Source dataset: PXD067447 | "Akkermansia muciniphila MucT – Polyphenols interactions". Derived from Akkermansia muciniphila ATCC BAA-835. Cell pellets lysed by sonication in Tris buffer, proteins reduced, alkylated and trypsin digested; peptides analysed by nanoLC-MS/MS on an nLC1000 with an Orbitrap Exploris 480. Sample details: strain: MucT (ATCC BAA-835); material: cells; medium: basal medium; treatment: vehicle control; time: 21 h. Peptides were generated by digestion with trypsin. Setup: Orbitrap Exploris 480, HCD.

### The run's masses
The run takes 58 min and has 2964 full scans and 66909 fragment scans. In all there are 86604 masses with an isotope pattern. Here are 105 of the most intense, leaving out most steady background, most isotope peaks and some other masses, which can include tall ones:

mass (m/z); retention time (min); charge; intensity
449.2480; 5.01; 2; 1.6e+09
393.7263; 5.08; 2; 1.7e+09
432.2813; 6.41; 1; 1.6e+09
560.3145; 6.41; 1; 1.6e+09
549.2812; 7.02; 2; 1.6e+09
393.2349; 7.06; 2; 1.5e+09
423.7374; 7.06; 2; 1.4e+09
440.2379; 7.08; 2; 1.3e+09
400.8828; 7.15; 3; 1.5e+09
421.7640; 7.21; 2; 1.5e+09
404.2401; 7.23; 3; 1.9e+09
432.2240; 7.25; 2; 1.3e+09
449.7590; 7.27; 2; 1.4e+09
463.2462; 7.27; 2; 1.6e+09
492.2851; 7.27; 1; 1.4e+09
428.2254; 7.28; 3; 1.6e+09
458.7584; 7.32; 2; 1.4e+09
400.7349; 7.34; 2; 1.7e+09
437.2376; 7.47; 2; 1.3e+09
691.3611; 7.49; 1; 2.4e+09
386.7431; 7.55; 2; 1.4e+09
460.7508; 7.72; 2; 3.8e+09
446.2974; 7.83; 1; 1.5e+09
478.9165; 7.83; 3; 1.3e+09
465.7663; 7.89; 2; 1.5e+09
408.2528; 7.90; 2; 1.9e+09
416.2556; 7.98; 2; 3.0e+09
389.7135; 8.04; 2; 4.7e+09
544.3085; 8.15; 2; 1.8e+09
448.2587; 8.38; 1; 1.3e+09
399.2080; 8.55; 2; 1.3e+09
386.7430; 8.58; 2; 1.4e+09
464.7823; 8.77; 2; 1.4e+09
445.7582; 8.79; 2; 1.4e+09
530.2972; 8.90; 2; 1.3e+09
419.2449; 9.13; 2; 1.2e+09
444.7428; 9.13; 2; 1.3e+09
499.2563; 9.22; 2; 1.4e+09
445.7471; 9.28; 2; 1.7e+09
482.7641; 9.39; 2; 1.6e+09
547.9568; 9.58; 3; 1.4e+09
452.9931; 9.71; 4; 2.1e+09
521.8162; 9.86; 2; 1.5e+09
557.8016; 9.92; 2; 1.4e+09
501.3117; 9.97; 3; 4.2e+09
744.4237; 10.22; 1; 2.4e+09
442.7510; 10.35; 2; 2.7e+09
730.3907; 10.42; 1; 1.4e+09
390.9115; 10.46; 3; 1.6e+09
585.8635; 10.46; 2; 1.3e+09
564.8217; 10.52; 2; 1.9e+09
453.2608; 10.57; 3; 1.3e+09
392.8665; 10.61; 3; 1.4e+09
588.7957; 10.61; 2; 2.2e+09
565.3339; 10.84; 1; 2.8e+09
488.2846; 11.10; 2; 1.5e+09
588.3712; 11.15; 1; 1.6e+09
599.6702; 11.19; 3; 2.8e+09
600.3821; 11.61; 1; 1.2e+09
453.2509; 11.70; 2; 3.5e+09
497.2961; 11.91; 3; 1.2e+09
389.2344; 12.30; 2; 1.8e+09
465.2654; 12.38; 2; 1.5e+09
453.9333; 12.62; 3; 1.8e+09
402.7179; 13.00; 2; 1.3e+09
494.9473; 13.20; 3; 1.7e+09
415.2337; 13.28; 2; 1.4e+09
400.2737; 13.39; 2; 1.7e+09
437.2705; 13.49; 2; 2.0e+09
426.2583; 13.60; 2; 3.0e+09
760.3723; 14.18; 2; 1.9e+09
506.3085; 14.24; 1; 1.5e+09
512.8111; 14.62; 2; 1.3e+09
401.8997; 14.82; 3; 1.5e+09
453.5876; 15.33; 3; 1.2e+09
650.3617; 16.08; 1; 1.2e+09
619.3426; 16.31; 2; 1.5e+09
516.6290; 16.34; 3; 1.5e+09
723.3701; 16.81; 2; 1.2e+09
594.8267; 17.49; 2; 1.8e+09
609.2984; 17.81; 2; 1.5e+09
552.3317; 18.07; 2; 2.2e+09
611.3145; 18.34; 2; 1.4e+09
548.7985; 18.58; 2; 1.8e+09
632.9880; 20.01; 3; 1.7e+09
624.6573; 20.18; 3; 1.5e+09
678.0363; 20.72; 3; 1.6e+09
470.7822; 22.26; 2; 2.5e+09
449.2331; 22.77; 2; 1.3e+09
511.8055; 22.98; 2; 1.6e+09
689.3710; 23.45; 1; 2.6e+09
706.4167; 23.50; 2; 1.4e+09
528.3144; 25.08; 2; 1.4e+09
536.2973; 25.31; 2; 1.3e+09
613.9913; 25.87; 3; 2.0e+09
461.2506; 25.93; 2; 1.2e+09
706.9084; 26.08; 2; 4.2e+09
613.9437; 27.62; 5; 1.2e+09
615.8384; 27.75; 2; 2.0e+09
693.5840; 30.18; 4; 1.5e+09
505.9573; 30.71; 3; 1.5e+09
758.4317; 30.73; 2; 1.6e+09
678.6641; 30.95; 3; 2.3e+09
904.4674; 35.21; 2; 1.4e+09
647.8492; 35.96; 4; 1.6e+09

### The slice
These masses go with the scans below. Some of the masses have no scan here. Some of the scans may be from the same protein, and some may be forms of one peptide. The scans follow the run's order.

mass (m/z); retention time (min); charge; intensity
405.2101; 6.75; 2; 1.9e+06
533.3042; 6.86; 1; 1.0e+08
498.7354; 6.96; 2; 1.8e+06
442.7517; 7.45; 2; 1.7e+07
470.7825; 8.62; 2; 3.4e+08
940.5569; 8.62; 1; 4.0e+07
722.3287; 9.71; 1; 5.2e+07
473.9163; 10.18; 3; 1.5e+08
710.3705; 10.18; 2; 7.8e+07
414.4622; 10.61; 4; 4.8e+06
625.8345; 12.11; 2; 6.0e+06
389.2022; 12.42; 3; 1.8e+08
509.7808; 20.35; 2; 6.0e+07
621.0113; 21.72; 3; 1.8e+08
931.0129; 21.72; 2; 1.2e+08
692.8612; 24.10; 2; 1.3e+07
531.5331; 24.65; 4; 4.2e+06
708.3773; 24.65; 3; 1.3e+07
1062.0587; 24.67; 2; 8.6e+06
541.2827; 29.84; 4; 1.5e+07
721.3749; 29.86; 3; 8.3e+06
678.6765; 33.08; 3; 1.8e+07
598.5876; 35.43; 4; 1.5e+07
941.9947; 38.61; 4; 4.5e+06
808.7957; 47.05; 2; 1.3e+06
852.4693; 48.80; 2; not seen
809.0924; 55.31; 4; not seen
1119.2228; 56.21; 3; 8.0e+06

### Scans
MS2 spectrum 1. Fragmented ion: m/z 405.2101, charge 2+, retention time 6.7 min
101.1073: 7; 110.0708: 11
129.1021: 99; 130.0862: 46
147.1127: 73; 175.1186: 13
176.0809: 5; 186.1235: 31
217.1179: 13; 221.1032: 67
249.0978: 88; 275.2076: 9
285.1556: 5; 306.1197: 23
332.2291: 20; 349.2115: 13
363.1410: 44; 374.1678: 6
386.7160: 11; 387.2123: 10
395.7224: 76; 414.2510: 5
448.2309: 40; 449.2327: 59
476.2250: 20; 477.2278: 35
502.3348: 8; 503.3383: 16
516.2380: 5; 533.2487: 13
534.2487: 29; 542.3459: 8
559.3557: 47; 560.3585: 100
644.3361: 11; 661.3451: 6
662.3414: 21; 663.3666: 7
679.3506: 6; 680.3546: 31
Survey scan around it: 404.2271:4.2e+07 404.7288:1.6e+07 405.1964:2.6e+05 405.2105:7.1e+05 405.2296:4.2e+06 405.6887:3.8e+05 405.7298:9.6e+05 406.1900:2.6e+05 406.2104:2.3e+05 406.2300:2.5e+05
Peptide matches: none found

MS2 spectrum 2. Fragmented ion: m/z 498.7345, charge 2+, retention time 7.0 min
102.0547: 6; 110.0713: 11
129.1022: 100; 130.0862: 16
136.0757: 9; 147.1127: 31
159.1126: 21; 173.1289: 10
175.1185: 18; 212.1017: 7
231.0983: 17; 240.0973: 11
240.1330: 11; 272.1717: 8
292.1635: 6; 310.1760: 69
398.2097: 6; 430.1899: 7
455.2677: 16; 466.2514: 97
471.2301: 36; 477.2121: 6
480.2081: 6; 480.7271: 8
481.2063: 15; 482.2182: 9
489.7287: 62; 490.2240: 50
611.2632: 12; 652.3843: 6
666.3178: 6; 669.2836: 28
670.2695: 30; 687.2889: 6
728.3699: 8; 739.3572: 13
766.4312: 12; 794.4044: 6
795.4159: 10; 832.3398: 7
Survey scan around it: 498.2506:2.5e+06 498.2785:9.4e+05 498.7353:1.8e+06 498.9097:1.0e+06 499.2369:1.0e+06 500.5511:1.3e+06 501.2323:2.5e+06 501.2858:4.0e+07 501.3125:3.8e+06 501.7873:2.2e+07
Peptide matches: {"QEKEGDYK": "very high"}
From: DUF4398 domain-containing protein (Amuc_1904, B2UNK2)
Identified fragments:
102.0547: 6 (immonium E); 110.0713: 11 (unassigned)
129.1022: 100 (y1-H2O); 130.0862: 16 (y1-NH3)
136.0757: 9 (immonium Y); 147.1127: 31 (y1)
159.1126: 21 (unassigned); 173.1289: 10 (unassigned)
175.1185: 18 (unassigned); 212.1017: 7 (unassigned)
231.0983: 17 (unassigned); 240.0973: 11 (b2-H2O)
240.1330: 11 (unassigned); 272.1717: 8 (unassigned)
292.1635: 6 (y2-H2O); 310.1760: 69 (y2)
398.2097: 6 (unassigned); 430.1899: 7 (internal KEGD)
455.2677: 16 (unassigned); 466.2514: 97 (unassigned)
471.2301: 36 (unassigned); 477.2121: 6 (unassigned)
480.2081: 6 (unassigned); 480.7271: 8 (unassigned)
481.2063: 15 (unassigned); 482.2182: 9 (y4)
489.7287: 62 (p-H2O²⁺); 490.2240: 50 (p-NH3²⁺)
611.2632: 12 (y5); 652.3843: 6 (unassigned)
666.3178: 6 (unassigned); 669.2836: 28 (b6-H2O)
670.2695: 30 (b6-NH3); 687.2889: 6 (b6)
728.3699: 8 (unassigned); 739.3572: 13 (y6)
766.4312: 12 (unassigned); 794.4044: 6 (unassigned)
795.4159: 10 (unassigned); 832.3398: 7 (b7-H2O)

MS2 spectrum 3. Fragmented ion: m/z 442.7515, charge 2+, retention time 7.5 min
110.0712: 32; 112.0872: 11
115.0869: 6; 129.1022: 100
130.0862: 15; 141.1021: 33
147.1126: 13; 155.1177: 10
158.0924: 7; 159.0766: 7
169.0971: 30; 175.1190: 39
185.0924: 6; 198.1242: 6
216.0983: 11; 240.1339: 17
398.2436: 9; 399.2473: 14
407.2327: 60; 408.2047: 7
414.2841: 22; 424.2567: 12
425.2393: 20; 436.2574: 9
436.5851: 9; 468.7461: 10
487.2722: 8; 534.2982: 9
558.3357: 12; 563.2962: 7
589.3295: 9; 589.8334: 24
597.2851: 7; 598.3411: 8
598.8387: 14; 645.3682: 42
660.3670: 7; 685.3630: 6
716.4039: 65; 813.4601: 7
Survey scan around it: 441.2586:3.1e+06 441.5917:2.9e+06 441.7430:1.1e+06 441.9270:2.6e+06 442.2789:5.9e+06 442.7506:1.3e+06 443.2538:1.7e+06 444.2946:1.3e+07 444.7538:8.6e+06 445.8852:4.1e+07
Peptide matches: {"APASASRPK": "very high"}
From: DUF4398 domain-containing protein (Amuc_1904, B2UNK2)
Identified fragments:
110.0712: 32 (unassigned); 112.0872: 11 (immonium R-NH3)
115.0869: 6 (unassigned); 129.1022: 100 (y1-H2O)
130.0862: 15 (y1-NH3); 141.1021: 33 (a2)
147.1126: 13 (y1); 155.1177: 10 (unassigned)
158.0924: 7 (unassigned); 159.0766: 7 (unassigned)
169.0971: 30 (b2); 175.1190: 39 (unassigned)
185.0924: 6 (unassigned); 198.1242: 6 (unassigned)
216.0983: 11 (unassigned); 240.1339: 17 (b3)
398.2436: 9 (unassigned); 399.2473: 14 (unassigned)
407.2327: 60 (y8²⁺); 408.2047: 7 (unassigned)
414.2841: 22 (unassigned); 424.2567: 12 (unassigned)
425.2393: 20 (unassigned); 436.2574: 9 (unassigned)
436.5851: 9 (unassigned); 468.7461: 10 (unassigned)
487.2722: 8 (unassigned); 534.2982: 9 (unassigned)
558.3357: 12 (y5); 563.2962: 7 (unassigned)
589.3295: 9 (unassigned); 589.8334: 24 (unassigned)
597.2851: 7 (unassigned); 598.3411: 8 (unassigned)
598.8387: 14 (unassigned); 645.3682: 42 (y6)
660.3670: 7 (unassigned); 685.3630: 6 (unassigned)
716.4039: 65 (y7); 813.4601: 7 (y8)

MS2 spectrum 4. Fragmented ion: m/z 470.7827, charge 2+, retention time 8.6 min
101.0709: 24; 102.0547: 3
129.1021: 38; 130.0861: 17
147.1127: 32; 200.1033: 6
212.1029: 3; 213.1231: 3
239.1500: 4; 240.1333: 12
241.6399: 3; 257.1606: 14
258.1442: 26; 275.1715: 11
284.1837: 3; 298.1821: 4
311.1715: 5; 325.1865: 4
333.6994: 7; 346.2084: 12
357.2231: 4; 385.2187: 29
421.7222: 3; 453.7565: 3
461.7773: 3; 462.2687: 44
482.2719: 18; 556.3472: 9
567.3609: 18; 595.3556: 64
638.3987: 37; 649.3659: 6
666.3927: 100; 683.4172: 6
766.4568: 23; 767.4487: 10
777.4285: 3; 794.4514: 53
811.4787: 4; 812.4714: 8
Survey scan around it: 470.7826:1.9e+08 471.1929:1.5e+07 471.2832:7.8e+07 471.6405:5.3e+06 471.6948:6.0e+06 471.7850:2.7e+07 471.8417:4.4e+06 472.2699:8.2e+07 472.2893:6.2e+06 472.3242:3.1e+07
Peptide matches: {"RVEPLAQK": "very high"}
From: DUF4398 domain-containing protein (Amuc_1904, B2UNK2)
Identified fragments:
101.0709: 24 (immonium Q); 102.0547: 3 (immonium E)
129.1021: 38 (y1-H2O); 130.0861: 17 (y1-NH3)
147.1127: 32 (y1); 200.1033: 6 (internal AQ)
212.1029: 3 (unassigned); 213.1231: 3 (unassigned)
239.1500: 4 (b2-NH3); 240.1333: 12 (unassigned)
241.6399: 3 (b4²⁺); 257.1606: 14 (y2-H2O)
258.1442: 26 (y2-NH3); 275.1715: 11 (y2)
284.1837: 3 (unassigned); 298.1821: 4 (b5²⁺)
311.1715: 5 (unassigned); 325.1865: 4 (b6-NH3²⁺)
333.6994: 7 (b6²⁺); 346.2084: 12 (y3)
357.2231: 4 (a3); 385.2187: 29 (b3)
421.7222: 3 (unassigned); 453.7565: 3 (unassigned)
461.7773: 3 (p-H2O²⁺); 462.2687: 44 (p-NH3²⁺)
482.2719: 18 (b4); 556.3472: 9 (y5)
567.3609: 18 (a5); 595.3556: 64 (b5)
638.3987: 37 (a6); 649.3659: 6 (b6-NH3)
666.3927: 100 (b6); 683.4172: 6 (unassigned)
766.4568: 23 (a7); 767.4487: 10 (unassigned)
777.4285: 3 (b7-NH3); 794.4514: 53 (b7)
811.4787: 4 (unassigned); 812.4714: 8 (unassigned)

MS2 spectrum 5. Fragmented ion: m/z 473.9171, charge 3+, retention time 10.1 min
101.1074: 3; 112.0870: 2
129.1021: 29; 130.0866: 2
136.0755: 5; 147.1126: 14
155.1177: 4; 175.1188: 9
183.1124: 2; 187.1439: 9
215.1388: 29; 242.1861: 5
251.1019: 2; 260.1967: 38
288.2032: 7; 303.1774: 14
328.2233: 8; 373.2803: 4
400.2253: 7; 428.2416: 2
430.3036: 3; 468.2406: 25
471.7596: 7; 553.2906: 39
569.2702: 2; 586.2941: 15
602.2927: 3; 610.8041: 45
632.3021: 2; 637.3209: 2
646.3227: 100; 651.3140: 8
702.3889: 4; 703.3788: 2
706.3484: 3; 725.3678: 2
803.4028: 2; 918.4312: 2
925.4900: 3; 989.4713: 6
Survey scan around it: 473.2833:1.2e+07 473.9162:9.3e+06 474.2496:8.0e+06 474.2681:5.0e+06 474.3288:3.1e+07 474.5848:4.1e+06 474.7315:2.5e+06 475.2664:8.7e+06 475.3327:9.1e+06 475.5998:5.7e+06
Peptide matches: {"KADYSLRPGEQR": "very high"}
From: DUF4398 domain-containing protein (Amuc_1904, B2UNK2)
Identified fragments:
101.1074: 3 (a1); 112.0870: 2 (immonium R-NH3)
129.1021: 29 (unassigned); 130.0866: 2 (unassigned)
136.0755: 5 (immonium Y); 147.1126: 14 (unassigned)
155.1177: 4 (unassigned); 175.1188: 9 (y1)
183.1124: 2 (b2-NH3); 187.1439: 9 (unassigned)
215.1388: 29 (unassigned); 242.1861: 5 (unassigned)
251.1019: 2 (internal YS); 260.1967: 38 (unassigned)
288.2032: 7 (unassigned); 303.1774: 14 (y2)
328.2233: 8 (unassigned); 373.2803: 4 (unassigned)
400.2253: 7 (unassigned); 428.2416: 2 (y7²⁺)
430.3036: 3 (unassigned); 468.2406: 25 (p-NH3³⁺)
471.7596: 7 (y8²⁺); 553.2906: 39 (y9²⁺)
569.2702: 2 (y5-NH3); 586.2941: 15 (y5)
602.2927: 3 (y10-NH3²⁺); 610.8041: 45 (y10²⁺)
632.3021: 2 (unassigned); 637.3209: 2 (y11-H2O²⁺)
646.3227: 100 (y11²⁺); 651.3140: 8 (unassigned)
702.3889: 4 (unassigned); 703.3788: 2 (unassigned)
706.3484: 3 (unassigned); 725.3678: 2 (y6-NH3)
803.4028: 2 (unassigned); 918.4312: 2 (unassigned)
925.4900: 3 (y8-NH3); 989.4713: 6 (unassigned)

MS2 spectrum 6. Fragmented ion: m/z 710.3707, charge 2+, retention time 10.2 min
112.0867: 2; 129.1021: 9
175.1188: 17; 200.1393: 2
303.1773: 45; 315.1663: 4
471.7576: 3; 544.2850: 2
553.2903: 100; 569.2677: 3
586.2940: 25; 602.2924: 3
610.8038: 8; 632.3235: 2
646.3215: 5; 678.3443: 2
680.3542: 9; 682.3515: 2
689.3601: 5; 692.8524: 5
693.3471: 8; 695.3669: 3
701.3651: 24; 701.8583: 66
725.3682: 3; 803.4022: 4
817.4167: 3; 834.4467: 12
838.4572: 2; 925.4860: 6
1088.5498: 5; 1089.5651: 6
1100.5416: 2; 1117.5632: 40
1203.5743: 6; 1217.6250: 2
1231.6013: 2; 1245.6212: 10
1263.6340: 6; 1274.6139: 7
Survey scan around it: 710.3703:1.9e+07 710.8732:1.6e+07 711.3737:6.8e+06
Same neutral mass as scan 5, at another charge and at about the same time. Recurring here: that scan's y1, y2, y5, y8²⁺, y9²⁺, y10²⁺ and y11²⁺.
Peptide matches: {"KADYSLRPGEQR": "very high"}
From: DUF4398 domain-containing protein (Amuc_1904, B2UNK2)
Identified fragments:
112.0867: 2 (immonium R-NH3); 129.1021: 9 (unassigned)
175.1188: 17 (y1); 200.1393: 2 (b2)
303.1773: 45 (y2); 315.1663: 4 (b3)
471.7576: 3 (y8²⁺); 544.2850: 2 (y9-H2O²⁺)
553.2903: 100 (y9²⁺); 569.2677: 3 (y5-NH3)
586.2940: 25 (y5); 602.2924: 3 (y10-NH3²⁺)
610.8038: 8 (y10²⁺); 632.3235: 2 (unassigned)
646.3215: 5 (y11²⁺); 678.3443: 2 (b6)
680.3542: 9 (unassigned); 682.3515: 2 (unassigned)
689.3601: 5 (unassigned); 692.8524: 5 (unassigned)
693.3471: 8 (unassigned); 695.3669: 3 (unassigned)
701.3651: 24 (p-H2O²⁺); 701.8583: 66 (p-NH3²⁺)
725.3682: 3 (y6-NH3); 803.4022: 4 (unassigned)
817.4167: 3 (b7-NH3); 834.4467: 12 (b7)
838.4572: 2 (y7-NH3); 925.4860: 6 (y8-NH3)
1088.5498: 5 (y9-NH3); 1089.5651: 6 (a10)
1100.5416: 2 (b10-NH3); 1117.5632: 40 (b10)
1203.5743: 6 (y10-NH3); 1217.6250: 2 (a11)
1231.6013: 2 (unassigned); 1245.6212: 10 (b11)
1263.6340: 6 (unassigned); 1274.6139: 7 (y11-NH3)

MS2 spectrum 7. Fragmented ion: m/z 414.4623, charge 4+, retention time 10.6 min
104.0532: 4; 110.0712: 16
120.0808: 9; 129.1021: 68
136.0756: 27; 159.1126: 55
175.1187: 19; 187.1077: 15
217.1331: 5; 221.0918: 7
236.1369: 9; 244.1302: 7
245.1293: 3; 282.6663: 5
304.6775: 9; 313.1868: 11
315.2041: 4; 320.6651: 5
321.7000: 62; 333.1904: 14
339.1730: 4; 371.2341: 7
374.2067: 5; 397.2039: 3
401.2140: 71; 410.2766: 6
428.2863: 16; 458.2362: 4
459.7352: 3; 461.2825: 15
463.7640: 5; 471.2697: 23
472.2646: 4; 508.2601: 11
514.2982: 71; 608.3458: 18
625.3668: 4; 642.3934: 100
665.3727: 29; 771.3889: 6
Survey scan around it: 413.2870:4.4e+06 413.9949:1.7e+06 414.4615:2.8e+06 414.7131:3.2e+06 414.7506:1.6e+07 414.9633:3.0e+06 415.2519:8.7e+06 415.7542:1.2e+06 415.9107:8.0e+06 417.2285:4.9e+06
Peptide matches: {"DKHKMPFYHPAQR": "very high"}
From: 3D domain protein (Amuc_0550, B2UP18)
Identified fragments:
104.0532: 4 (immonium M); 110.0712: 16 (immonium H)
120.0808: 9 (immonium F); 129.1021: 68 (unassigned)
136.0756: 27 (immonium Y); 159.1126: 55 (unassigned)
175.1187: 19 (y1); 187.1077: 15 (unassigned)
217.1331: 5 (unassigned); 221.0918: 7 (unassigned)
236.1369: 9 (y4²⁺); 244.1302: 7 (b2)
245.1293: 3 (unassigned); 282.6663: 5 (unassigned)
304.6775: 9 (unassigned); 313.1868: 11 (unassigned)
315.2041: 4 (unassigned); 320.6651: 5 (b5²⁺)
321.7000: 62 (unassigned); 333.1904: 14 (unassigned)
339.1730: 4 (y8³⁺); 371.2341: 7 (unassigned)
374.2067: 5 (unassigned); 397.2039: 3 (unassigned)
401.2140: 71 (unassigned); 410.2766: 6 (unassigned)
428.2863: 16 (unassigned); 458.2362: 4 (unassigned)
459.7352: 3 (y7²⁺); 461.2825: 15 (unassigned)
463.7640: 5 (unassigned); 471.2697: 23 (y4)
472.2646: 4 (unassigned); 508.2601: 11 (y8²⁺)
514.2982: 71 (unassigned); 608.3458: 18 (unassigned)
625.3668: 4 (unassigned); 642.3934: 100 (unassigned)
665.3727: 29 (unassigned); 771.3889: 6 (y6)
Probable co-eluting peptide: SVKLPER, 2+, precursor 414.75. Ions: b2 187.11, b3 315.20, y3 401.21, b4 428.29, y4 514.30, y5 642.39

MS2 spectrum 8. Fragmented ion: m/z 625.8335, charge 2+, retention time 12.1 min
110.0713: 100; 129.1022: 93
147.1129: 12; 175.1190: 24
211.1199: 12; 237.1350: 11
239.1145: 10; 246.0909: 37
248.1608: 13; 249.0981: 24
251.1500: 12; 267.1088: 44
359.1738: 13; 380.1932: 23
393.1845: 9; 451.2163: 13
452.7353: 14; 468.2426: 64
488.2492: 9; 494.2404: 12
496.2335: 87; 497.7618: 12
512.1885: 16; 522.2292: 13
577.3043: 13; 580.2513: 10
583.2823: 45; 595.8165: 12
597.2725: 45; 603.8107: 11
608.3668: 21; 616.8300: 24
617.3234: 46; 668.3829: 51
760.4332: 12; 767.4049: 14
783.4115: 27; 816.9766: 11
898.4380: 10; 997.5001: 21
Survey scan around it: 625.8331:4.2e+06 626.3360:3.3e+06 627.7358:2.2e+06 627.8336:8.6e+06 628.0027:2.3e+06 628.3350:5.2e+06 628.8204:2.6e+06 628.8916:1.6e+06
Peptide matches: {"KDYAFPVPGTR": "very low"}
From: Uncharacterized protein (CXT95_10575, A0AAX0WIJ7), if the peptide is right
Identified fragments:
110.0713: 100 (unassigned); 129.1022: 93 (unassigned)
147.1129: 12 (unassigned); 175.1190: 24 (y1)
211.1199: 12 (unassigned); 237.1350: 11 (unassigned)
239.1145: 10 (unassigned); 246.0909: 37 (unassigned)
248.1608: 13 (unassigned); 249.0981: 24 (unassigned)
251.1500: 12 (unassigned); 267.1088: 44 (unassigned)
359.1738: 13 (unassigned); 380.1932: 23 (unassigned)
393.1845: 9 (unassigned); 451.2163: 13 (unassigned)
452.7353: 14 (unassigned); 468.2426: 64 (unassigned)
488.2492: 9 (b9²⁺); 494.2404: 12 (unassigned)
496.2335: 87 (unassigned); 497.7618: 12 (unassigned)
512.1885: 16 (unassigned); 522.2292: 13 (unassigned)
577.3043: 13 (unassigned); 580.2513: 10 (unassigned)
583.2823: 45 (unassigned); 595.8165: 12 (unassigned)
597.2725: 45 (unassigned); 603.8107: 11 (unassigned)
608.3668: 21 (unassigned); 616.8300: 24 (p-H2O²⁺)
617.3234: 46 (p-NH3²⁺); 668.3829: 51 (unassigned)
760.4332: 12 (unassigned); 767.4049: 14 (unassigned)
783.4115: 27 (unassigned); 816.9766: 11 (unassigned)
898.4380: 10 (unassigned); 997.5001: 21 (unassigned)

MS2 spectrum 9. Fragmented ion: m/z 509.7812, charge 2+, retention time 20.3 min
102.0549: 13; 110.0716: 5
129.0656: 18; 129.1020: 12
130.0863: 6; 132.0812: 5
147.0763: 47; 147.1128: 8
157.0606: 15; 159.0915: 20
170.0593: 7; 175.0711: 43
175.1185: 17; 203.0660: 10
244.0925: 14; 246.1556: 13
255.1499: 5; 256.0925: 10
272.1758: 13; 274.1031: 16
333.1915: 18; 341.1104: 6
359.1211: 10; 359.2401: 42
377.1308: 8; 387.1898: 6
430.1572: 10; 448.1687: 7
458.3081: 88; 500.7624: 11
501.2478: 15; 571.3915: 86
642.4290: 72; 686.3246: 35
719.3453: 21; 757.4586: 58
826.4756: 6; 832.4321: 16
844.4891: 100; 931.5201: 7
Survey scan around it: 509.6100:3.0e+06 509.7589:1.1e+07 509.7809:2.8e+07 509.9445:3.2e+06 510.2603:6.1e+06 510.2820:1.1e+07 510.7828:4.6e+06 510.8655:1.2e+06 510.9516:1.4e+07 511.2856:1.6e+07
Peptide matches: {"SSSDALVLAR": "very high"}
From: 3D domain protein (Amuc_0550, B2UP18)
Identified fragments:
102.0549: 13 (unassigned); 110.0716: 5 (unassigned)
129.0656: 18 (unassigned); 129.1020: 12 (unassigned)
130.0863: 6 (unassigned); 132.0812: 5 (unassigned)
147.0763: 47 (a2); 147.1128: 8 (unassigned)
157.0606: 15 (b2-H2O); 159.0915: 20 (unassigned)
170.0593: 7 (unassigned); 175.0711: 43 (b2)
175.1185: 17 (y1); 203.0660: 10 (internal SD)
244.0925: 14 (b3-H2O); 246.1556: 13 (y2)
255.1499: 5 (unassigned); 256.0925: 10 (internal SDA-H2O)
272.1758: 13 (unassigned); 274.1031: 16 (internal SDA)
333.1915: 18 (unassigned); 341.1104: 6 (unassigned)
359.1211: 10 (b4-H2O); 359.2401: 42 (y3)
377.1308: 8 (b4); 387.1898: 6 (internal SDAL)
430.1572: 10 (b5-H2O); 448.1687: 7 (b5)
458.3081: 88 (y4); 500.7624: 11 (unassigned)
501.2478: 15 (unassigned); 571.3915: 86 (y5)
642.4290: 72 (y6); 686.3246: 35 (unassigned)
719.3453: 21 (unassigned); 757.4586: 58 (y7)
826.4756: 6 (y8-H2O); 832.4321: 16 (unassigned)
844.4891: 100 (y8); 931.5201: 7 (y9)

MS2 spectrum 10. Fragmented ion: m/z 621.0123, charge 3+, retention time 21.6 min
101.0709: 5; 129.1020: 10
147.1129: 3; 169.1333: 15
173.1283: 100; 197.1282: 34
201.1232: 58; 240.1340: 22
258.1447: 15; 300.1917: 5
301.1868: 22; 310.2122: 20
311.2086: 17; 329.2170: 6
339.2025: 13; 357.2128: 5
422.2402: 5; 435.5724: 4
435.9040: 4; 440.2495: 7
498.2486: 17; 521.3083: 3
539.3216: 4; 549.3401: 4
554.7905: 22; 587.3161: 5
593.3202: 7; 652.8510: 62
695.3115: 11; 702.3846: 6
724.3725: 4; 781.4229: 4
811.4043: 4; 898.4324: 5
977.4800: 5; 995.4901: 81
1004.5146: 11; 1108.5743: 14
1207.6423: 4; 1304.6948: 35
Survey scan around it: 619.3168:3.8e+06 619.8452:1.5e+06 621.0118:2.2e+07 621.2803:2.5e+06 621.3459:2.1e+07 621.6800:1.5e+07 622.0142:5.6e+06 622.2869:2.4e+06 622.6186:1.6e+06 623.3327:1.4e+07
Peptide matches: {"TVVGTVPVLPSSHGTQPGK": "very high"}
From: DUF4398 domain-containing protein (Amuc_1904, B2UNK2)
Identified fragments:
101.0709: 5 (immonium Q); 129.1020: 10 (y1-H2O)
147.1129: 3 (y1); 169.1333: 15 (internal VP-CO)
173.1283: 100 (a2); 197.1282: 34 (internal VP)
201.1232: 58 (b2); 240.1340: 22 (internal VGT-H2O)
258.1447: 15 (internal VGT); 300.1917: 5 (b3)
301.1868: 22 (y3); 310.2122: 20 (internal PVL)
311.2086: 17 (unassigned); 329.2170: 6 (a4)
339.2025: 13 (b4-H2O); 357.2128: 5 (b4)
422.2402: 5 (unassigned); 435.5724: 4 (unassigned)
435.9040: 4 (unassigned); 440.2495: 7 (b5-H2O)
498.2486: 17 (y10²⁺); 521.3083: 3 (unassigned)
539.3216: 4 (b6-H2O); 549.3401: 4 (unassigned)
554.7905: 22 (y11²⁺); 587.3161: 5 (y6)
593.3202: 7 (unassigned); 652.8510: 62 (y13²⁺)
695.3115: 11 (unassigned); 702.3846: 6 (y14²⁺)
724.3725: 4 (y7); 781.4229: 4 (y16²⁺)
811.4043: 4 (y8); 898.4324: 5 (y9)
977.4800: 5 (y10-H2O); 995.4901: 81 (y10)
1004.5146: 11 (unassigned); 1108.5743: 14 (y11)
1207.6423: 4 (y12); 1304.6948: 35 (y13)

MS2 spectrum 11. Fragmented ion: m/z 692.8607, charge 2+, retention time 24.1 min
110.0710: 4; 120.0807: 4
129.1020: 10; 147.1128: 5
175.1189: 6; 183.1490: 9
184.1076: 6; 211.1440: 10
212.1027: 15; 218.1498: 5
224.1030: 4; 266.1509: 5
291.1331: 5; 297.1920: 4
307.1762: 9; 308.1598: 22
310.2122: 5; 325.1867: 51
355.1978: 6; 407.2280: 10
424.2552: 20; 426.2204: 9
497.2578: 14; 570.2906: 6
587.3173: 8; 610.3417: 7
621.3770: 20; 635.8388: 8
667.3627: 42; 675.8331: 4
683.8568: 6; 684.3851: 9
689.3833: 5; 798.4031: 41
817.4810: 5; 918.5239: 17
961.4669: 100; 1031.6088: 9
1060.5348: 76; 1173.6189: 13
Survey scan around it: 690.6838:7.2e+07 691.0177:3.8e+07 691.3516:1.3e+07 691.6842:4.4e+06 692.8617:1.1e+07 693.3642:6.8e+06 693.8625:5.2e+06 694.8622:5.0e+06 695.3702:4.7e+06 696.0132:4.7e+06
Peptide matches: {"NPIVYMGIAGHGR": "very high"}
From: Cytidyltransferase-related domain protein (Amuc_1747, B2UMK9)
Identified fragments:
110.0710: 4 (immonium H); 120.0807: 4 (unassigned)
129.1020: 10 (unassigned); 147.1128: 5 (unassigned)
175.1189: 6 (y1); 183.1490: 9 (internal PI-CO)
184.1076: 6 (a2); 211.1440: 10 (internal PI)
212.1027: 15 (b2); 218.1498: 5 (unassigned)
224.1030: 4 (unassigned); 266.1509: 5 (unassigned)
291.1331: 5 (unassigned); 297.1920: 4 (a3)
307.1762: 9 (b3-H2O); 308.1598: 22 (b3-NH3)
310.2122: 5 (internal PIV); 325.1867: 51 (b3)
355.1978: 6 (unassigned); 407.2280: 10 (b4-NH3)
424.2552: 20 (b4); 426.2204: 9 (y4)
497.2578: 14 (y5); 570.2906: 6 (b5-NH3)
587.3173: 8 (b5); 610.3417: 7 (y6)
621.3770: 20 (unassigned); 635.8388: 8 (y12²⁺)
667.3627: 42 (y7); 675.8331: 4 (unassigned)
683.8568: 6 (p-H2O²⁺); 684.3851: 9 (unassigned)
689.3833: 5 (unassigned); 798.4031: 41 (y8)
817.4810: 5 (unassigned); 918.5239: 17 (unassigned)
961.4669: 100 (y9); 1031.6088: 9 (unassigned)
1060.5348: 76 (y10); 1173.6189: 13 (y11)

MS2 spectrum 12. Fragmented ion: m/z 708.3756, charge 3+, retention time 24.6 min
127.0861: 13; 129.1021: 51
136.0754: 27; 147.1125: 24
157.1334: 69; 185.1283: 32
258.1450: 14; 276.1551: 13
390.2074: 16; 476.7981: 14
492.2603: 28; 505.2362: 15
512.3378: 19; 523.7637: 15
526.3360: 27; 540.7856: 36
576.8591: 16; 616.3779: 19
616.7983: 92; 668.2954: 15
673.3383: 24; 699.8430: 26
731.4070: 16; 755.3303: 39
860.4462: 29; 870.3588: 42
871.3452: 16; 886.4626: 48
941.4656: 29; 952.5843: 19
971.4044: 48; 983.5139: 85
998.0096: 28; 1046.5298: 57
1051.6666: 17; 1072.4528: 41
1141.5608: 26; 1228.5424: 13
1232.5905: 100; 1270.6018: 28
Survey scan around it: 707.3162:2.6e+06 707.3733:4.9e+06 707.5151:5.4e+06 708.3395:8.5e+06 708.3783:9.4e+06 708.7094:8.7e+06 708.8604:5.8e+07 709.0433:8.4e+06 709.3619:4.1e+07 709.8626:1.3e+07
Peptide matches: {"KLGDRLIVGVTTDSYDQSR": "very high"}
From: Cytidyltransferase-related domain protein (Amuc_1747, B2UMK9)
Identified fragments:
127.0861: 13 (unassigned); 129.1021: 51 (unassigned)
136.0754: 27 (immonium Y); 147.1125: 24 (unassigned)
157.1334: 69 (unassigned); 185.1283: 32 (unassigned)
258.1450: 14 (internal GVT); 276.1551: 13 (unassigned)
390.2074: 16 (y3); 476.7981: 14 (b9²⁺)
492.2603: 28 (unassigned); 505.2362: 15 (y4)
512.3378: 19 (unassigned); 523.7637: 15 (unassigned)
526.3360: 27 (b10²⁺); 540.7856: 36 (unassigned)
576.8591: 16 (b11²⁺); 616.3779: 19 (unassigned)
616.7983: 92 (unassigned); 668.2954: 15 (y5)
673.3383: 24 (unassigned); 699.8430: 26 (unassigned)
731.4070: 16 (unassigned); 755.3303: 39 (y6)
860.4462: 29 (unassigned); 870.3588: 42 (y7)
871.3452: 16 (unassigned); 886.4626: 48 (unassigned)
941.4656: 29 (y17²⁺); 952.5843: 19 (b9)
971.4044: 48 (y8); 983.5139: 85 (unassigned)
998.0096: 28 (y18²⁺); 1046.5298: 57 (unassigned)
1051.6666: 17 (b10); 1072.4528: 41 (y9)
1141.5608: 26 (unassigned); 1228.5424: 13 (y11)
1232.5905: 100 (unassigned); 1270.6018: 28 (unassigned)
Probable co-eluting peptide: AIGEWEDRLAEK, 2+, precursor 708.86. Ions: y1 147.11, b2 185.13, y2 276.16, y5 616.38, y6 731.41, y7 860.45, y8 1046.53, b10 1141.56, y10 1232.59, b11 1270.60

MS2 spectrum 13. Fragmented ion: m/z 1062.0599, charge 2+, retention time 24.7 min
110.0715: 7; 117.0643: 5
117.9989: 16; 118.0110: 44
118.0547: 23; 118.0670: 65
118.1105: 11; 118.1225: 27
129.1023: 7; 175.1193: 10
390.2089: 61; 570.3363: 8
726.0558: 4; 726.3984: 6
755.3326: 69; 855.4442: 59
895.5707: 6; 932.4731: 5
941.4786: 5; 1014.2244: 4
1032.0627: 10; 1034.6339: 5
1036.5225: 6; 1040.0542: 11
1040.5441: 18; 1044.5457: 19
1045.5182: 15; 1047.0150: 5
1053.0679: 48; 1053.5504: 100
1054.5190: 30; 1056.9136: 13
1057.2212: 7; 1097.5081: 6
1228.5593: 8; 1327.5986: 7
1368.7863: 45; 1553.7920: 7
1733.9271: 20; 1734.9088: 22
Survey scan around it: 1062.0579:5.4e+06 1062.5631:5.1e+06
The same neutral mass as scan 12, at another charge and at about the same time. The peaks in common include that scan's y3, y6, y11 and y17²⁺.
Peptide matches: {"KLGDRLIVGVTTDSYDQSR": "high"}
From: Cytidyltransferase-related domain protein (Amuc_1747, B2UMK9)
Identified fragments:
110.0715: 7 (unassigned); 117.0643: 5 (unassigned)
117.9989: 16 (unassigned); 118.0110: 44 (unassigned)
118.0547: 23 (unassigned); 118.0670: 65 (unassigned)
118.1105: 11 (unassigned); 118.1225: 27 (unassigned)
129.1023: 7 (unassigned); 175.1193: 10 (y1)
390.2089: 61 (y3); 570.3363: 8 (b5)
726.0558: 4 (unassigned); 726.3984: 6 (unassigned)
755.3326: 69 (y6); 855.4442: 59 (y15²⁺)
895.5707: 6 (b8); 932.4731: 5 (y17-H2O²⁺)
941.4786: 5 (y17²⁺); 1014.2244: 4 (unassigned)
1032.0627: 10 (unassigned); 1034.6339: 5 (b10-NH3)
1036.5225: 6 (unassigned); 1040.0542: 11 (unassigned)
1040.5441: 18 (unassigned); 1044.5457: 19 (unassigned)
1045.5182: 15 (unassigned); 1047.0150: 5 (unassigned)
1053.0679: 48 (p-H2O²⁺); 1053.5504: 100 (p-NH3²⁺)
1054.5190: 30 (unassigned); 1056.9136: 13 (unassigned)
1057.2212: 7 (unassigned); 1097.5081: 6 (unassigned)
1228.5593: 8 (y11); 1327.5986: 7 (y12)
1368.7863: 45 (b13); 1553.7920: 7 (y14)
1733.9271: 20 (b16); 1734.9088: 22 (unassigned)

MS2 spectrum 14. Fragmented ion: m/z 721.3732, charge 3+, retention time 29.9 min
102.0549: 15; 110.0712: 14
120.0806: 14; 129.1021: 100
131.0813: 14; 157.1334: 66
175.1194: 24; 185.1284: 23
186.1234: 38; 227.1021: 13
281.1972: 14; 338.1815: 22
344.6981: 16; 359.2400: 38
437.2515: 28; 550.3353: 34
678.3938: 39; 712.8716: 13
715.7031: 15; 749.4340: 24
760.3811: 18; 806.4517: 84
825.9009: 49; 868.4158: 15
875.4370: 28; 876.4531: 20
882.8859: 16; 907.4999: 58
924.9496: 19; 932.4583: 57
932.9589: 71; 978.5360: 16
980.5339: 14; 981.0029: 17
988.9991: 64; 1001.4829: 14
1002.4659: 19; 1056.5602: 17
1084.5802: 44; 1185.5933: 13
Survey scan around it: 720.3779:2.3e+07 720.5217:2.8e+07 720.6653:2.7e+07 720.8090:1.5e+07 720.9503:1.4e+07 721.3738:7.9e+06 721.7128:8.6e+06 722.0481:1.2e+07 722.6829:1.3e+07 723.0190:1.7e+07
Peptide matches: {"GKLNVMESLEERMENVRK": "high"}
From: Cytidyltransferase-related domain protein (Amuc_1747, B2UMK9)
Identified fragments:
102.0549: 15 (immonium E); 110.0712: 14 (unassigned)
120.0806: 14 (unassigned); 129.1021: 100 (y1-H2O)
131.0813: 14 (unassigned); 157.1334: 66 (unassigned)
175.1194: 24 (unassigned); 185.1284: 23 (unassigned)
186.1234: 38 (b2); 227.1021: 13 (unassigned)
281.1972: 14 (b3-H2O); 338.1815: 22 (unassigned)
344.6981: 16 (unassigned); 359.2400: 38 (unassigned)
437.2515: 28 (unassigned); 550.3353: 34 (unassigned)
678.3938: 39 (unassigned); 712.8716: 13 (unassigned)
715.7031: 15 (p-NH3³⁺); 749.4340: 24 (unassigned)
760.3811: 18 (y12²⁺); 806.4517: 84 (unassigned)
825.9009: 49 (y13²⁺); 868.4158: 15 (unassigned)
875.4370: 28 (y14²⁺); 876.4531: 20 (unassigned)
882.8859: 16 (unassigned); 907.4999: 58 (unassigned)
924.9496: 19 (unassigned); 932.4583: 57 (y15²⁺)
932.9589: 71 (y15²⁺+i); 978.5360: 16 (unassigned)
980.5339: 14 (unassigned); 981.0029: 17 (unassigned)
988.9991: 64 (y16²⁺); 1001.4829: 14 (unassigned)
1002.4659: 19 (unassigned); 1056.5602: 17 (unassigned)
1084.5802: 44 (unassigned); 1185.5933: 13 (unassigned)
Probable co-eluting peptide: AIDTLKLEGDEATGAQIVYR, 3+, precursor 721.71. Ions: y1 175.12, b2 185.13, y2 338.18, y3 437.25, y4 550.34, y5 678.39, y6 749.43, y7 806.45, y8 907.50, y9 978.54, b10 1056.56, b11 1185.59

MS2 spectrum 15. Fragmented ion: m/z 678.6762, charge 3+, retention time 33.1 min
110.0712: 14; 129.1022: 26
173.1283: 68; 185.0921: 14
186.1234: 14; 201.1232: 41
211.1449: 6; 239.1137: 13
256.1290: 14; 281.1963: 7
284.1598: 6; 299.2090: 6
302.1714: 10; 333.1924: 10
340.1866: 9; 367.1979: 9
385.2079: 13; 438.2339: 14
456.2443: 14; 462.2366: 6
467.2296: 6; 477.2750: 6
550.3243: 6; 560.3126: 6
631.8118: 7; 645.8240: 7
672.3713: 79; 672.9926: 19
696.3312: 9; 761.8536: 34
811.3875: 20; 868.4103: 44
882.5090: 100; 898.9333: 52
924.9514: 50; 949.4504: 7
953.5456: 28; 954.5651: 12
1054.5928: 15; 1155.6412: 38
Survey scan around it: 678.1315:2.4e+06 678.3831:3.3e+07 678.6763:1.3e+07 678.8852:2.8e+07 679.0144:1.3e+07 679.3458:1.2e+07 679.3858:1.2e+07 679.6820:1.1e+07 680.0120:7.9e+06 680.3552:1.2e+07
Against scan 14, the neutral mass is about 128.09 Da lighter. The peaks in common include scan 14's b2. Shifted by that mass, divided by the ion's charge: that scan's y12²⁺ to 696.33 (y11²⁺ here), y13²⁺ to 761.85 (y12²⁺ here), y14²⁺ to 811.39 (y13²⁺ here), y15²⁺ to 868.41 (y14²⁺ here), y16²⁺ to 924.95 (y15²⁺ here).
Peptide matches: {"GKLNVMESLEERMENVR": "high"}
From: Cytidyltransferase-related domain protein (Amuc_1747, B2UMK9)
Identified fragments:
110.0712: 14 (unassigned); 129.1022: 26 (unassigned)
173.1283: 68 (unassigned); 185.0921: 14 (unassigned)
186.1234: 14 (b2); 201.1232: 41 (unassigned)
211.1449: 6 (unassigned); 239.1137: 13 (unassigned)
256.1290: 14 (unassigned); 281.1963: 7 (b3-H2O)
284.1598: 6 (unassigned); 299.2090: 6 (b3)
302.1714: 10 (unassigned); 333.1924: 10 (unassigned)
340.1866: 9 (unassigned); 367.1979: 9 (unassigned)
385.2079: 13 (unassigned); 438.2339: 14 (unassigned)
456.2443: 14 (unassigned); 462.2366: 6 (unassigned)
467.2296: 6 (y7²⁺); 477.2750: 6 (unassigned)
550.3243: 6 (unassigned); 560.3126: 6 (unassigned)
631.8118: 7 (y10²⁺); 645.8240: 7 (unassigned)
672.3713: 79 (unassigned); 672.9926: 19 (unassigned)
696.3312: 9 (y11²⁺); 761.8536: 34 (y12²⁺)
811.3875: 20 (y13²⁺); 868.4103: 44 (y14²⁺)
882.5090: 100 (unassigned); 898.9333: 52 (unassigned)
924.9514: 50 (y15²⁺); 949.4504: 7 (unassigned)
953.5456: 28 (unassigned); 954.5651: 12 (unassigned)
1054.5928: 15 (unassigned); 1155.6412: 38 (unassigned)
Probable co-eluting peptide: TVTTAPIPLEWK, 2+, precursor 678.38. Ions: b2 201.12, b3 302.17, y2 333.19, y3 462.24, y5 672.37, y7 882.51, y8 953.55, y9 1054.59, y10 1155.64

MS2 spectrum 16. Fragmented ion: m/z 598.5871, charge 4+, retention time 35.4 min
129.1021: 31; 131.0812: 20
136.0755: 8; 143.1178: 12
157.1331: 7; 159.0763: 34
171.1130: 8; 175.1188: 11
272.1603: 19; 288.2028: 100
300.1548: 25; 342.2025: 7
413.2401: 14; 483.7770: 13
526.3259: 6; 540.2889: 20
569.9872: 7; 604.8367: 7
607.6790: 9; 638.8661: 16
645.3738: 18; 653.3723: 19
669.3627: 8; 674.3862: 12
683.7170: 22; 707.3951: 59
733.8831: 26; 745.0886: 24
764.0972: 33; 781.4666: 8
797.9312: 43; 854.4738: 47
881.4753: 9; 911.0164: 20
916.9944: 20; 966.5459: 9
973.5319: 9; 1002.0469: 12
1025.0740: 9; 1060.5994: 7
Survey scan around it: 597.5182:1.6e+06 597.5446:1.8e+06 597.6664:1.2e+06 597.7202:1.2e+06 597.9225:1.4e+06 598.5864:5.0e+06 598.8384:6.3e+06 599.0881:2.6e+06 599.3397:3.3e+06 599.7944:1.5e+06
Peptide matches: {"TGLADLIIKEELEGQKIHDIR": "very high"}
From: Cytidyltransferase-related domain protein (Amuc_1747, B2UMK9)
Identified fragments:
129.1021: 31 (unassigned); 131.0812: 20 (a2)
136.0755: 8 (unassigned); 143.1178: 12 (internal GL-CO)
157.1331: 7 (unassigned); 159.0763: 34 (b2)
171.1130: 8 (internal GL); 175.1188: 11 (y1)
272.1603: 19 (b3); 288.2028: 100 (y2)
300.1548: 25 (internal LAD); 342.2025: 7 (internal DLI)
413.2401: 14 (internal LADL); 483.7770: 13 (y8²⁺)
526.3259: 6 (unassigned); 540.2889: 20 (y4)
569.9872: 7 (y14³⁺); 604.8367: 7 (y10²⁺)
607.6790: 9 (y15³⁺); 638.8661: 16 (unassigned)
645.3738: 18 (y16³⁺); 653.3723: 19 (y5)
669.3627: 8 (y11²⁺); 674.3862: 12 (unassigned)
683.7170: 22 (y17³⁺); 707.3951: 59 (y18³⁺)
733.8831: 26 (y12²⁺); 745.0886: 24 (y19³⁺)
764.0972: 33 (y20³⁺); 781.4666: 8 (y6)
797.9312: 43 (y13²⁺); 854.4738: 47 (y14²⁺)
881.4753: 9 (unassigned); 911.0164: 20 (y15²⁺)
916.9944: 20 (unassigned); 966.5459: 9 (y8)
973.5319: 9 (unassigned); 1002.0469: 12 (unassigned)
1025.0740: 9 (y17²⁺); 1060.5994: 7 (unassigned)

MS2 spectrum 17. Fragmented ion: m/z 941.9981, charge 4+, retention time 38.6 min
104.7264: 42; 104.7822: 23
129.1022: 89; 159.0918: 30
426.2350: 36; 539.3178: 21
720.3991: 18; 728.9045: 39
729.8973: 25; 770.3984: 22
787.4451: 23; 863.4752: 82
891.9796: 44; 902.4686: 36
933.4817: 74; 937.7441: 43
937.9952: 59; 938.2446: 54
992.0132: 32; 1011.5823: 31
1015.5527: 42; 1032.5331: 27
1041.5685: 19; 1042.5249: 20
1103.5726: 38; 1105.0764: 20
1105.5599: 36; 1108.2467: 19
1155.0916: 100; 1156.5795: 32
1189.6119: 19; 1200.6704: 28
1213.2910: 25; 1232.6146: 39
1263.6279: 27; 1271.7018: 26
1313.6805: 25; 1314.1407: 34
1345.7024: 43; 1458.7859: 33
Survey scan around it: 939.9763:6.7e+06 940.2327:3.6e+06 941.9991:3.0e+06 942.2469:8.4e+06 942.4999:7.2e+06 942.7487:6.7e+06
Peptide matches: {"KAEQLLQSLKTSEPEWNPEWVAGKLDTAAQLQR": "high"}
From: DUF4398 domain-containing protein (Amuc_1904, B2UNK2)
Identified fragments:
104.7264: 42 (unassigned); 104.7822: 23 (unassigned)
129.1022: 89 (unassigned); 159.0918: 30 (immonium W)
426.2350: 36 (unassigned); 539.3178: 21 (unassigned)
720.3991: 18 (b13-NH3²⁺); 728.9045: 39 (b13²⁺)
729.8973: 25 (unassigned); 770.3984: 22 (y20³⁺)
787.4451: 23 (y7); 863.4752: 82 (unassigned)
891.9796: 44 (y16²⁺); 902.4686: 36 (y8)
933.4817: 74 (unassigned); 937.7441: 43 (p-NH3⁴⁺)
937.9952: 59 (p-NH3⁴⁺+i); 938.2446: 54 (p-NH3⁴⁺+2i)
992.0132: 32 (b17²⁺); 1011.5823: 31 (b9)
1015.5527: 42 (y9); 1032.5331: 27 (unassigned)
1041.5685: 19 (unassigned); 1042.5249: 20 (unassigned)
1103.5726: 38 (y29³⁺); 1105.0764: 20 (unassigned)
1105.5599: 36 (unassigned); 1108.2467: 19 (unassigned)
1155.0916: 100 (y20²⁺); 1156.5795: 32 (unassigned)
1189.6119: 19 (unassigned); 1200.6704: 28 (y11)
1213.2910: 25 (unassigned); 1232.6146: 39 (unassigned)
1263.6279: 27 (unassigned); 1271.7018: 26 (y12)
1313.6805: 25 (unassigned); 1314.1407: 34 (unassigned)
1345.7024: 43 (unassigned); 1458.7859: 33 (unassigned)

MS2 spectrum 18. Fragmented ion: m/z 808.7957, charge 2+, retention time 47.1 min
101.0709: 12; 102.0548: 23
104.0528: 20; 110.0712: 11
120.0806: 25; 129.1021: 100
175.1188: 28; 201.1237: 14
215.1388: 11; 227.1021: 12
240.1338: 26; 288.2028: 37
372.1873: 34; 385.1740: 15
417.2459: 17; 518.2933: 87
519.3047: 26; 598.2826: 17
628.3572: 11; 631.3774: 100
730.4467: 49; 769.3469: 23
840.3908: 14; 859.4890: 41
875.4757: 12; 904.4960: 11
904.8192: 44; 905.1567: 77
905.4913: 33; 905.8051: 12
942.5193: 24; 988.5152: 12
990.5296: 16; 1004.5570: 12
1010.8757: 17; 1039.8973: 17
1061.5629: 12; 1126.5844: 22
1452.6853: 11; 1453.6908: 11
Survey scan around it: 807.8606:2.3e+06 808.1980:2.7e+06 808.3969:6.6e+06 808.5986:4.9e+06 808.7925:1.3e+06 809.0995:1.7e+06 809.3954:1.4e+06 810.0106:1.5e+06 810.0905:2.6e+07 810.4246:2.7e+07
Peptide matches: unknown

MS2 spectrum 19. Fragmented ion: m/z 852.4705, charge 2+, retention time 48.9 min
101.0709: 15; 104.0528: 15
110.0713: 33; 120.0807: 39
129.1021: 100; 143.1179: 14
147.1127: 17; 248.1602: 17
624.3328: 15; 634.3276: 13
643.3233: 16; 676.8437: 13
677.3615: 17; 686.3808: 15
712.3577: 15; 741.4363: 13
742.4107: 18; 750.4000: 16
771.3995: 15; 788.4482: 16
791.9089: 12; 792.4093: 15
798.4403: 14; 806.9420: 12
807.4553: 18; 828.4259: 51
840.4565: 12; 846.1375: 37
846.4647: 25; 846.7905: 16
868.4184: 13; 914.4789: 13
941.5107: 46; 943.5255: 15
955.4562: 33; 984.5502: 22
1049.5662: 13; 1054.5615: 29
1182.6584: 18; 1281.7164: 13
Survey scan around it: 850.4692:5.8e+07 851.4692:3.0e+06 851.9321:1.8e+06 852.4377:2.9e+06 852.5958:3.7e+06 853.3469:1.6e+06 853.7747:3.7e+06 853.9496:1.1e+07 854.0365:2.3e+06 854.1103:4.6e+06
Peptide matches: unassigned

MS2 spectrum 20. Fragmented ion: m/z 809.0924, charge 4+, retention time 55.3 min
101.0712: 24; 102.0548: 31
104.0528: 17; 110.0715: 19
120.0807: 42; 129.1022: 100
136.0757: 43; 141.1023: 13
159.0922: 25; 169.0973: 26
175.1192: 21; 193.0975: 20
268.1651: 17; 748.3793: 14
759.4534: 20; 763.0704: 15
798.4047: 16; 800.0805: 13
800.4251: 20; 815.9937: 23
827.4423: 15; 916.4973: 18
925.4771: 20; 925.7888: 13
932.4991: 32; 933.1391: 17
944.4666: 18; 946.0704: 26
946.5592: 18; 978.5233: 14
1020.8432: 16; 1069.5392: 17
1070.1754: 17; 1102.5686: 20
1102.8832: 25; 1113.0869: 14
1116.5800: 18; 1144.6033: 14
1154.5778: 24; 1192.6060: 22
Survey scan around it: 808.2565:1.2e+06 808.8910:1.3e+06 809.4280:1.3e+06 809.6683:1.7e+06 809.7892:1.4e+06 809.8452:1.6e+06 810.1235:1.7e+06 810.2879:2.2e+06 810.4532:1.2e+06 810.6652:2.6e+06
Peptide matches: unknown

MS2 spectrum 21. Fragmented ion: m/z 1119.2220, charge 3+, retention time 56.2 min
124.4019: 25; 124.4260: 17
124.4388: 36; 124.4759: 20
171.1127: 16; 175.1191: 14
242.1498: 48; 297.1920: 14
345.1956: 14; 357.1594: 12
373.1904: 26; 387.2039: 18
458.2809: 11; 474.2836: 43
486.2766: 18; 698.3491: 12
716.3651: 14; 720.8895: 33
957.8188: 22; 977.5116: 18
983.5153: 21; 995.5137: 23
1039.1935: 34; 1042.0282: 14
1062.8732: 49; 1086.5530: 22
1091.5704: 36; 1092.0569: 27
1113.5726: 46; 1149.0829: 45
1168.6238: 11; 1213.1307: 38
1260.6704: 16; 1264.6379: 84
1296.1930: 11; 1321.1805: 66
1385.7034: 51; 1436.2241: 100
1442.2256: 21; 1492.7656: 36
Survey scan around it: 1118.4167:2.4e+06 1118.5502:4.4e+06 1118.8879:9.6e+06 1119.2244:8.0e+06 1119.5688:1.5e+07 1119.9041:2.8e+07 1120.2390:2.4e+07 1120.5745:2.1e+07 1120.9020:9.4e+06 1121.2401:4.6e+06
Peptide matches: no confident match

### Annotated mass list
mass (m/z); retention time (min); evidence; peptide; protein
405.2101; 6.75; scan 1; unassigned; -
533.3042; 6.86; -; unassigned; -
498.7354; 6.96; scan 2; QEKEGDYK; DUF4398 domain-containing protein (B2UNK2)
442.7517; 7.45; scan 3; APASASRPK; DUF4398 domain-containing protein (B2UNK2)
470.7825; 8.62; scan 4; RVEPLAQK; DUF4398 domain-containing protein (B2UNK2)
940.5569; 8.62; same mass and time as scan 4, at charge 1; RVEPLAQK; DUF4398 domain-containing protein (B2UNK2)
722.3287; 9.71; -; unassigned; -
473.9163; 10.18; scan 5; KADYSLRPGEQR; DUF4398 domain-containing protein (B2UNK2)
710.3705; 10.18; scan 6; KADYSLRPGEQR; DUF4398 domain-containing protein (B2UNK2)
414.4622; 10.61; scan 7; DKHKMPFYHPAQR; 3D domain protein (B2UP18)
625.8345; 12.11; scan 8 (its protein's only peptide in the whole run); KDYAFPVPGTR (only a guess); Uncharacterized protein (A0AAX0WIJ7), if the peptide is right (rests on one peptide)
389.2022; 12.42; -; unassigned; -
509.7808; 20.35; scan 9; SSSDALVLAR; 3D domain protein (B2UP18)
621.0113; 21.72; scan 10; TVVGTVPVLPSSHGTQPGK; DUF4398 domain-containing protein (B2UNK2)
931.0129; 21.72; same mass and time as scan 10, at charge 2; TVVGTVPVLPSSHGTQPGK; DUF4398 domain-containing protein (B2UNK2)
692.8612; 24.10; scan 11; NPIVYMGIAGHGR; Cytidyltransferase-related domain protein (B2UMK9)
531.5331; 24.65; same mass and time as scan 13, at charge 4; KLGDRLIVGVTTDSYDQSR; Cytidyltransferase-related domain protein (B2UMK9)
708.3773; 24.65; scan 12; KLGDRLIVGVTTDSYDQSR; Cytidyltransferase-related domain protein (B2UMK9)
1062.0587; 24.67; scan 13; KLGDRLIVGVTTDSYDQSR; Cytidyltransferase-related domain protein (B2UMK9)
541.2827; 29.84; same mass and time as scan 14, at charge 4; GKLNVMESLEERMENVRK; Cytidyltransferase-related domain protein (B2UMK9)
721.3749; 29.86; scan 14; GKLNVMESLEERMENVRK; Cytidyltransferase-related domain protein (B2UMK9)
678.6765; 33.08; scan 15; GKLNVMESLEERMENVR; Cytidyltransferase-related domain protein (B2UMK9)
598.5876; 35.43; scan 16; TGLADLIIKEELEGQKIHDIR; Cytidyltransferase-related domain protein (B2UMK9)
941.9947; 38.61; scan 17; KAEQLLQSLKTSEPEWNPEWVAGKLDTAAQLQR; DUF4398 domain-containing protein (B2UNK2)
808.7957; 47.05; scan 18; unassigned; -
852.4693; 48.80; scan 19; unassigned; -
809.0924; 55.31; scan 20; unassigned; -
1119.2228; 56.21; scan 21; unassigned; -

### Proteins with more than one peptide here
- Scans 2, 3, 4, 5, 6, 10 and 17: 6 peptides of DUF4398 domain-containing protein (Amuc_1904, B2UNK2). These scans cover residues 41-48, 56-96, 102-113, 129-147 and 150-158 of its 196 residues.
- Scans 7 and 9: 2 peptides of 3D domain protein (Amuc_0550, B2UP18). These scans cover residues 33-42 and 72-84 of its 223 residues.
- Scans 11, 12, 13, 14, 15 and 16: 5 peptides of Cytidyltransferase-related domain protein (Amuc_1747, B2UMK9). These scans cover residues 26-83 and 128-140 of its 451 residues.